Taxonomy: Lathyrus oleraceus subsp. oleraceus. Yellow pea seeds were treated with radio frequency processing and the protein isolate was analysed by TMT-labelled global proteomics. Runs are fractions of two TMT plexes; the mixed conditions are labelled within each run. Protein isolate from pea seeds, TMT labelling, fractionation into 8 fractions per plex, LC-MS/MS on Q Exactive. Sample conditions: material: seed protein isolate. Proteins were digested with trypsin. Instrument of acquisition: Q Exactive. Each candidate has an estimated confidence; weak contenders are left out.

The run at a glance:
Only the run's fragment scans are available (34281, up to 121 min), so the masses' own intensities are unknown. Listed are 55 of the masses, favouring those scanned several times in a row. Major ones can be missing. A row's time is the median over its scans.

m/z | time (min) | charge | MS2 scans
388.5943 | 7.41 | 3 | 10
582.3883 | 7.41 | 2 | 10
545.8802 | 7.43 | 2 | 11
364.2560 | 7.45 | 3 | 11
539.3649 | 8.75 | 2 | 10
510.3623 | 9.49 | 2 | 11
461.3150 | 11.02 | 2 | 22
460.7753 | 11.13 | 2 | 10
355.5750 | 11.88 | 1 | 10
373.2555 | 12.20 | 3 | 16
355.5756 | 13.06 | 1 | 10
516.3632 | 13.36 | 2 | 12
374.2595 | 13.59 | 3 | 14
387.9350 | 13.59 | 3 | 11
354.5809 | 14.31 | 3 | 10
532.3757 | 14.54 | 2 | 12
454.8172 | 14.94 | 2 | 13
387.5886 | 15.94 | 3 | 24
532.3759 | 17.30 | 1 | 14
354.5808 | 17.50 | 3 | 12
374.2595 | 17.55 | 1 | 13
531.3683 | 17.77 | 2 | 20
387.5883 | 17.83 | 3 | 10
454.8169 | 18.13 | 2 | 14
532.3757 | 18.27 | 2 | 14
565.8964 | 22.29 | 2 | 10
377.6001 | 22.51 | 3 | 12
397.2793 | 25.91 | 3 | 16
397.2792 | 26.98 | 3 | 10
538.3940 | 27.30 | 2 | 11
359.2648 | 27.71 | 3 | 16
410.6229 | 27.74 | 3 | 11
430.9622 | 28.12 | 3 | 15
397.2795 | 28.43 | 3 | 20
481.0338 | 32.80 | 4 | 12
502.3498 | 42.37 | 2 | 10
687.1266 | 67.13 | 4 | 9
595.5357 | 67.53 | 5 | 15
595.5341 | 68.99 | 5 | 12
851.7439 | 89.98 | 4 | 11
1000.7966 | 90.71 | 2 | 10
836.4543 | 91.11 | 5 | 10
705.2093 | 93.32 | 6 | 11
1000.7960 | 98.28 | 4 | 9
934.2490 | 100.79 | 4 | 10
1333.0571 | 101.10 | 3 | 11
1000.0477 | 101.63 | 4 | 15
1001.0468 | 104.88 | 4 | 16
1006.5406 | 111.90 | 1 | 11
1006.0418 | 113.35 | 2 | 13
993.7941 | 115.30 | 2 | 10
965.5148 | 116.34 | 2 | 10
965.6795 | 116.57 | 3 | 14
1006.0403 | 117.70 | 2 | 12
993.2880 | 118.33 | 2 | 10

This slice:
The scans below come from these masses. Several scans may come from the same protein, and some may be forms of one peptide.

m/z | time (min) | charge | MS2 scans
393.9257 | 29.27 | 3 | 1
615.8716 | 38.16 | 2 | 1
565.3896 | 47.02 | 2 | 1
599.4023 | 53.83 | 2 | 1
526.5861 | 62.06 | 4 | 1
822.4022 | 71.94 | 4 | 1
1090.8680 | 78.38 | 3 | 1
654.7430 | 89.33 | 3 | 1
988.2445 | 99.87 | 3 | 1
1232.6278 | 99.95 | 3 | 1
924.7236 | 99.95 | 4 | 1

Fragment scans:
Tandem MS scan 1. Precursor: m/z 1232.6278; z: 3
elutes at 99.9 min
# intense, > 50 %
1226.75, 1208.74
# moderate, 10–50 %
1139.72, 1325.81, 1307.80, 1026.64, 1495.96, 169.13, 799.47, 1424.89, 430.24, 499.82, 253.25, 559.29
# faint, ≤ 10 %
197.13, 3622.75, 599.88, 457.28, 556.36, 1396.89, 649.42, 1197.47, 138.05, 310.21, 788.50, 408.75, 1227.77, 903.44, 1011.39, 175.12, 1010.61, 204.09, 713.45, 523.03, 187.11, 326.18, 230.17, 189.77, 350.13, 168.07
Fragment matches:
1226.75 → b9
1208.74 → b9-H2O
1139.72 → b8
1325.81 → b10
1307.80 → b10-H2O
1026.64 → b7
169.13 → int. VP-CO
799.47 → b5-NH3
1424.89 → b11
430.24 → y4
559.29 → y5
197.13 → int. VP
457.28 → b6++
1396.89 → a11
1197.47 → y10
310.21 → int. VPI
408.75 → b5++
1011.39 → y9
175.12 → y1
187.11 → int. SV
326.18 → y3-NH3
230.17 → whole tag
350.13 → int. DSF
Sequences that fit:
1. [+229.1629]-YRPAVPILSVVVPVLTTDSFDWTC[+45.9877]SDESPAR, probability 90%
Source protein: Pyruvate kinase (KIW84_011328, A0A9D4YNY4)

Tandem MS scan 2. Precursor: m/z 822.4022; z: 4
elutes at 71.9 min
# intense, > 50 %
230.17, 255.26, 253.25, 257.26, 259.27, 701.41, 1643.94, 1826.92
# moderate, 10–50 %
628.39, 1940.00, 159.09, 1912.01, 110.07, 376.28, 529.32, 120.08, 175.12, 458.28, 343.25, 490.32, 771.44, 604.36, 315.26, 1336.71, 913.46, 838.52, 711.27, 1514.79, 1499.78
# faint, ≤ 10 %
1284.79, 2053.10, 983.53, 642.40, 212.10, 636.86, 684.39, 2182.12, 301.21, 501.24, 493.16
Fragment matches:
230.17 → whole tag
628.39 → b4
110.07 → imm(H)
529.32 → b3
120.08 → imm(F)
175.12 → y1
1336.71 → b10
838.52 → b6
711.27 → y5
1499.78 → b11
Sequences that fit:
1. [+229.1629]-ELGVPIVM[+15.9949]HDYLTGGFTANTTLSHYC[+45.9877]R, probability 90%
Source protein: Ribulose bisphosphate carboxylase large chain (rbcL, P04717)
Likely also present: [TMT6plex]-LDALEPDNRIESEGGLIETWNPNNK[TMT6plex] (4+), giving y1 376.28, b2 458.28, y2 490.32, y3 604.36, b4 642.40, y4 701.41, b5 771.44, b7 983.53

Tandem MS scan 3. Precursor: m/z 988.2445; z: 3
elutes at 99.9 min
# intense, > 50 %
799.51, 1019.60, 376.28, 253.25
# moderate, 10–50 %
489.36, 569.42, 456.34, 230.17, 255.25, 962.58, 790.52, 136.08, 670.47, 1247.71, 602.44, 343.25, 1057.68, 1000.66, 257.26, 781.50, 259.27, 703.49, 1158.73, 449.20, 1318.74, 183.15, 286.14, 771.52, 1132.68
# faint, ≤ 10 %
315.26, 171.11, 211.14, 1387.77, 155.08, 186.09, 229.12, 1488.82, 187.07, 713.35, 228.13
Fragment matches:
799.51 → b5
1019.60 → b7
376.28 → y1
489.36 → y2
569.42 → b3
456.34 → b2
230.17 → whole tag
962.58 → b6
790.52 → y5
136.08 → imm(Y)
670.47 → b4
1247.71 → b9
602.44 → y3
343.25 → b1
1057.68 → y8
1000.66 → y7
781.50 → b5-H2O
703.49 → y4
1158.73 → y9
449.20 → int. YGLD
1318.74 → b10
183.15 → int. PL-CO
286.14 → int. GLD
771.52 → a5
1132.68 → b8
315.26 → a1
171.11 → int. GL
211.14 → int. PL
1387.77 → b11-H2O
155.08 → int. GP
186.09 → int. NA
229.12 → int. LD
1488.82 → b12-H2O
187.07 → int. DA
228.13 → int. LN
Sequences that fit:
1. [TMT6plex]-LLITEYGLDASTLNATGPLSTLLK[TMT6plex], probability 99%
Source protein: Dihydrolipoamide acetyltransferase component of pyruvate dehydrogenase complex (KIW84_064782, A0A9D5ABJ0)

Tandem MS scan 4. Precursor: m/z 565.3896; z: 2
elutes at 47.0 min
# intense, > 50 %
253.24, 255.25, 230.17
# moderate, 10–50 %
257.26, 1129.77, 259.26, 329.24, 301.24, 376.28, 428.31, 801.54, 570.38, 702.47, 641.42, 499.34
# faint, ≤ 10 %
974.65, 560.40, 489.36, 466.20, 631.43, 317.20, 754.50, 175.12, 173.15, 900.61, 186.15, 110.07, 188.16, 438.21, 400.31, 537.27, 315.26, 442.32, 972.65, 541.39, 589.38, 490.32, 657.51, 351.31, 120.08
Fragment matches:
230.17 → whole tag
1129.77 → p
329.24 → b1
301.24 → a1
376.28 → y1
428.31 → b2
801.54 → y6
570.38 → b4
702.47 → y5
641.42 → b5
499.34 → b3
560.40 → y3
489.36 → y2
631.43 → y4
754.50 → b6
400.31 → a2
Sequences that fit:
1. [TMT6plex]-VVAAALK[TMT6plex], probability 99%
Source protein: Dihydrolipoamide acetyltransferase component of pyruvate dehydrogenase complex (KIW84_064782, A0A9D5ABJ0)

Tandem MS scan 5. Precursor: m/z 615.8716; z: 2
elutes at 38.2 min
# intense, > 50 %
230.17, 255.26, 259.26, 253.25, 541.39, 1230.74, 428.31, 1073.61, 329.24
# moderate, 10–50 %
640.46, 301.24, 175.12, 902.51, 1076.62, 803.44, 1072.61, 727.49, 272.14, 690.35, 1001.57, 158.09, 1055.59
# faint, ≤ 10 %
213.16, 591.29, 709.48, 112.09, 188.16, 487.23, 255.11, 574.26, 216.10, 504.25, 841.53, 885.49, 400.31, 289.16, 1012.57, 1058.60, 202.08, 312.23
Fragment matches:
230.17 → whole tag
541.39 → b3
1230.74 → p
428.31 → b2
329.24 → b1
640.46 → b4
301.24 → a1
175.12 → y1
902.51 → y8
803.44 → y7
727.49 → b5
272.14 → y2-NH3
690.35 → y6
158.09 → y1-NH3
213.16 → int. VL
591.29 → y5
709.48 → b5-H2O
112.09 → imm(R-NH3)
487.23 → y4-NH3
574.26 → y5-NH3
216.10 → int. NT
504.25 → y4
841.53 → b6
885.49 → y8-NH3
400.31 → a2
289.16 → y2
202.08 → int. SN
312.23 → int. VLV
Sequences that fit:
1. [TMT6plex]-VVLVSNTNR, probability 99%
Source protein: Coiled-coil domain-containing protein (KIW84_050018, A0A9D5ABG0)

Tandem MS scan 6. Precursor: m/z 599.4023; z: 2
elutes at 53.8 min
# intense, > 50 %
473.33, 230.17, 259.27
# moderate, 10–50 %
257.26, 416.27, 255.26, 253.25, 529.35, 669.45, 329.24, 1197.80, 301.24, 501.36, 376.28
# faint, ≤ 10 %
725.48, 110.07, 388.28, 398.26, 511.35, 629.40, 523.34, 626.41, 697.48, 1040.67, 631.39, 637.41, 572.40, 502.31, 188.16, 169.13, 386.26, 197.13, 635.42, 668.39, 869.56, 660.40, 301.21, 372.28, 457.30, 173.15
Fragment matches:
473.33 → y2
230.17 → whole tag
416.27 → b2
529.35 → b3
669.45 → y4
329.24 → b1
1197.80 → p
301.24 → a1
501.36 → a3
376.28 → y1
725.48 → b5
388.28 → a2
398.26 → b2-H2O
511.35 → b3-H2O
626.41 → b4
697.48 → a5
572.40 → y3
169.13 → int. PV-CO
197.13 → int. PV
869.56 → y6
Sequences that fit:
1. [TMT6plex]-VSIPVPK[TMT6plex], probability 99%
Source protein: Coiled-coil domain-containing protein (KIW84_050018, A0A9D5ABG0)

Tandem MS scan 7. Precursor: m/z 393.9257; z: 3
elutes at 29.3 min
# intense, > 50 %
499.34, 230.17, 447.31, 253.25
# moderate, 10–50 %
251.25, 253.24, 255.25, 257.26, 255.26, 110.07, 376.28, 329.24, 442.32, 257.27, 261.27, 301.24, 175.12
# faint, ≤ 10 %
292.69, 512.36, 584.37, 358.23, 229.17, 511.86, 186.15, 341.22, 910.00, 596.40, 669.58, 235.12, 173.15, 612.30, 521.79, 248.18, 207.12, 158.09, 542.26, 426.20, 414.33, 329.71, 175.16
Fragment matches:
499.34 → b3
230.17 → whole tag
447.31 → y2
110.07 → imm(H)
376.28 → y1
329.24 → b1
442.32 → b2
301.24 → a1
292.69 → y3++
584.37 → y3
358.23 → b5-H2O++
341.22 → y4++
596.40 → b4
235.12 → int. PH
207.12 → int. PH-CO
414.33 → a2
Sequences that fit:
1. [TMT6plex]-VLGPHAK[TMT6plex], probability 99%
Source protein: Pyruvate kinase (KIW84_011328, A0A9D4YNY4)

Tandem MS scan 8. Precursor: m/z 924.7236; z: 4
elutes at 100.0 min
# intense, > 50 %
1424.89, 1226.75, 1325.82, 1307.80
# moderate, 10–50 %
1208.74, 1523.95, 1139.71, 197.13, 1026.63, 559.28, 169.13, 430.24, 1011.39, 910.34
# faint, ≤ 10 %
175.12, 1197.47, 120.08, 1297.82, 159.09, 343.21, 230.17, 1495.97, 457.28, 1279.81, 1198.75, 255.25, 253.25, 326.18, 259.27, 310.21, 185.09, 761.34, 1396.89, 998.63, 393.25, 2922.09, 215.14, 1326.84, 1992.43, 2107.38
Same neutral mass as scan 1, in a different charge state and at about the same time. Shared peaks include that scan's b9, b10, b11, y1, y4, y5, y9 and y10.
Fragment matches:
1424.89 → b11
1226.75 → b9
1325.82 → b10
1307.80 → b10-H2O
1208.74 → b9-H2O
1523.95 → b12
1139.71 → b8
197.13 → int. VP
1026.63 → b7
559.28 → y5
169.13 → int. VP-CO
430.24 → y4
1011.39 → y9
910.34 → y8
175.12 → y1
1197.47 → y10
120.08 → imm(F)
1297.82 → a10
159.09 → imm(W)
343.21 → y3
230.17 → whole tag
457.28 → b6++
1198.75 → a9
326.18 → y3-NH3
310.21 → int. VPI
185.09 → int. SP
761.34 → y7
1396.89 → a11
998.63 → a7
215.14 → int. LT
Sequences that fit:
1. [+229.1629]-YRPAVPILSVVVPVLTTDSFDWTC[+45.9877]SDESPAR, probability 90%
Source protein: Pyruvate kinase (KIW84_011328, A0A9D4YNY4)

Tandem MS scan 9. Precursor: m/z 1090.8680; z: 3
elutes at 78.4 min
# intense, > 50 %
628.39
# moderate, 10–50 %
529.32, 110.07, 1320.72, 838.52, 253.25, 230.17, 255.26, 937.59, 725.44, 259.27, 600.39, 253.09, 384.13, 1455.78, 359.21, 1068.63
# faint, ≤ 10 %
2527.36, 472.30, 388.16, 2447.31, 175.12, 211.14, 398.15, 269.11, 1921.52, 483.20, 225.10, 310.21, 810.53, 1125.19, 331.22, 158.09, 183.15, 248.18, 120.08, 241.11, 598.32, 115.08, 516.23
Against scan 2, this peptide measures about 16.00 Da lighter. Shared peaks include scan 2's b3, b4, b6 and y1. Shifted by that mass: that scan's b10 to 1320.72.
Fragment matches:
628.39 → b4
529.32 → b3
110.07 → imm(H)
1320.72 → b10
838.52 → b6
230.17 → whole tag
937.59 → b7
725.44 → b5
600.39 → a4
253.09 → int. HD
384.13 → int. MHD
359.21 → b1
1068.63 → b8
472.30 → b2
388.16 → int. SHY
175.12 → y1
211.14 → int. PI
269.11 → int. MH
483.20 → int. VMHD
225.10 → int. SH
310.21 → int. VPI
810.53 → a6
331.22 → a1
158.09 → y1-NH3
183.15 → int. PI-CO
120.08 → imm(F)
241.11 → int. MH-CO
Sequences that fit:
1. [+229.1629]-ELGVPIVMHDYLTGGFTANTTLSHYC[+45.9877]R, probability 90%
Source protein: Ribulose bisphosphate carboxylase large chain (rbcL, P04717)

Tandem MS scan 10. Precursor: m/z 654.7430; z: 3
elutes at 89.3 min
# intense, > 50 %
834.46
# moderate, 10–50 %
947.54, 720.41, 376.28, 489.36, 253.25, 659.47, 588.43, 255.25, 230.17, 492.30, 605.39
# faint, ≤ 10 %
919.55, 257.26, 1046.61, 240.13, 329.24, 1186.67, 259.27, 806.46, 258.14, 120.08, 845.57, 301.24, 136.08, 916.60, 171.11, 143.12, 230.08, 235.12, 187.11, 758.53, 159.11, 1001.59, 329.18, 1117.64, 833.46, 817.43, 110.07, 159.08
Fragment matches:
834.46 → b5
947.54 → b6
720.41 → b4
376.28 → y1
489.36 → y2
659.47 → y4
588.43 → y3
230.17 → whole tag
492.30 → b2
605.39 → b3
919.55 → a6
1046.61 → b7
240.13 → int. VAS-H2O
329.24 → b1
1186.67 → b9-H2O
806.46 → a5
258.14 → int. VAS
845.57 → y6
301.24 → a1
136.08 → imm(Y)
916.60 → y7
171.11 → int. VA
143.12 → int. VA-CO
230.08 → int. DN
187.11 → int. SV
758.53 → y5
159.11 → int. SV-CO
329.18 → int. ASVA
1117.64 → b8
817.43 → b5-NH3
159.08 → int. AS
Sequences that fit:
1. [TMT6plex]-VYLDNIVASVAVLK[TMT6plex], probability 99%
Source protein: Transmembrane protein (KIW84_072066, A0A9D4VL80)

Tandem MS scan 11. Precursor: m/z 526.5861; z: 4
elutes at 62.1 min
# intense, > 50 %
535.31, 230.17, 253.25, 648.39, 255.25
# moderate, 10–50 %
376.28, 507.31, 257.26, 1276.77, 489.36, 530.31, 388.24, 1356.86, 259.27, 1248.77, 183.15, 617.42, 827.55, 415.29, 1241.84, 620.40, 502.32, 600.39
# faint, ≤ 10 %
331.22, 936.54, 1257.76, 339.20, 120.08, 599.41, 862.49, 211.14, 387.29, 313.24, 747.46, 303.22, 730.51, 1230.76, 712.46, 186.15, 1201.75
Fragment matches:
535.31 → b3
230.17 → whole tag
648.39 → b4
376.28 → y1
507.31 → a3
1276.77 → b8
489.36 → y2
530.31 → int. DGK[TMT6plex]
388.24 → b2
1356.86 → y8
1248.77 → a8
183.15 → int. PI-CO
617.42 → y3
827.55 → y5
415.29 → int. GK[TMT6plex]
1241.84 → y7
620.40 → a4
600.39 → y3-NH3
331.22 → b1
339.20 → int. PIQ
120.08 → imm(F)
599.41 → y3-H2O
862.49 → b6
211.14 → int. PI
387.29 → int. GK[TMT6plex]-CO
747.46 → b5
303.22 → a1
Sequences that fit:
1. [TMT6plex]-TGFLVDGK[TMT6plex]PIQLK[TMT6plex], probability 99%
Source protein: Pyruvate kinase (KIW84_011328, A0A9D4YNY4)

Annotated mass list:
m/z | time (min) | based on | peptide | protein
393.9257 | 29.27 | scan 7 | [TMT6plex]-VLGPHAK[TMT6plex] | Pyruvate kinase (A0A9D4YNY4)
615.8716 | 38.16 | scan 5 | [TMT6plex]-VVLVSNTNR | Coiled-coil domain-containing protein (A0A9D5ABG0)
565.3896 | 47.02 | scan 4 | [TMT6plex]-VVAAALK[TMT6plex] | Dihydrolipoamide acetyltransferase component of pyruvate dehydrogenase complex (A0A9D5ABJ0)
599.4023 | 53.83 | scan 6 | [TMT6plex]-VSIPVPK[TMT6plex] | Coiled-coil domain-containing protein (A0A9D5ABG0)
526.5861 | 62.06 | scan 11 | [TMT6plex]-TGFLVDGK[TMT6plex]PIQLK[TMT6plex] | Pyruvate kinase (A0A9D4YNY4)
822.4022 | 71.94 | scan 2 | [+229.1629]-ELGVPIVM[+15.9949]HDYLTGGFTANTTLSHYC[+45.9877]R | rbcL
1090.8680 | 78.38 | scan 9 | [+229.1629]-ELGVPIVMHDYLTGGFTANTTLSHYC[+45.9877]R | rbcL
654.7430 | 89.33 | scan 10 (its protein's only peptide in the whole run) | [TMT6plex]-VYLDNIVASVAVLK[TMT6plex] | Transmembrane protein (A0A9D4VL80) (rests on one peptide)
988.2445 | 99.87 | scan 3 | [TMT6plex]-LLITEYGLDASTLNATGPLSTLLK[TMT6plex] | Dihydrolipoamide acetyltransferase component of pyruvate dehydrogenase complex (A0A9D5ABJ0)
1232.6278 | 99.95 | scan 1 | [+229.1629]-YRPAVPILSVVVPVLTTDSFDWTC[+45.9877]SDESPAR | Pyruvate kinase (A0A9D4YNY4)
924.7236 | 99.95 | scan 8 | [+229.1629]-YRPAVPILSVVVPVLTTDSFDWTC[+45.9877]SDESPAR | Pyruvate kinase (A0A9D4YNY4)

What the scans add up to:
- Scans 1, 7, 8 and 11: 3 peptides of Pyruvate kinase (KIW84_011328, A0A9D4YNY4). These scans cover residues 92-104, 227-233 and 414-444 of its 510 residues.
- Scans 3 and 4: 2 peptides of Dihydrolipoamide acetyltransferase component of pyruvate dehydrogenase complex (KIW84_064782, A0A9D5ABJ0). These scans cover residues 624-647 and 755-761 of its 924 residues.
- Scans 5 and 6: 2 peptides of Coiled-coil domain-containing protein (KIW84_050018, A0A9D5ABG0). These scans cover residues 94-100 and 137-145 of its 226 residues.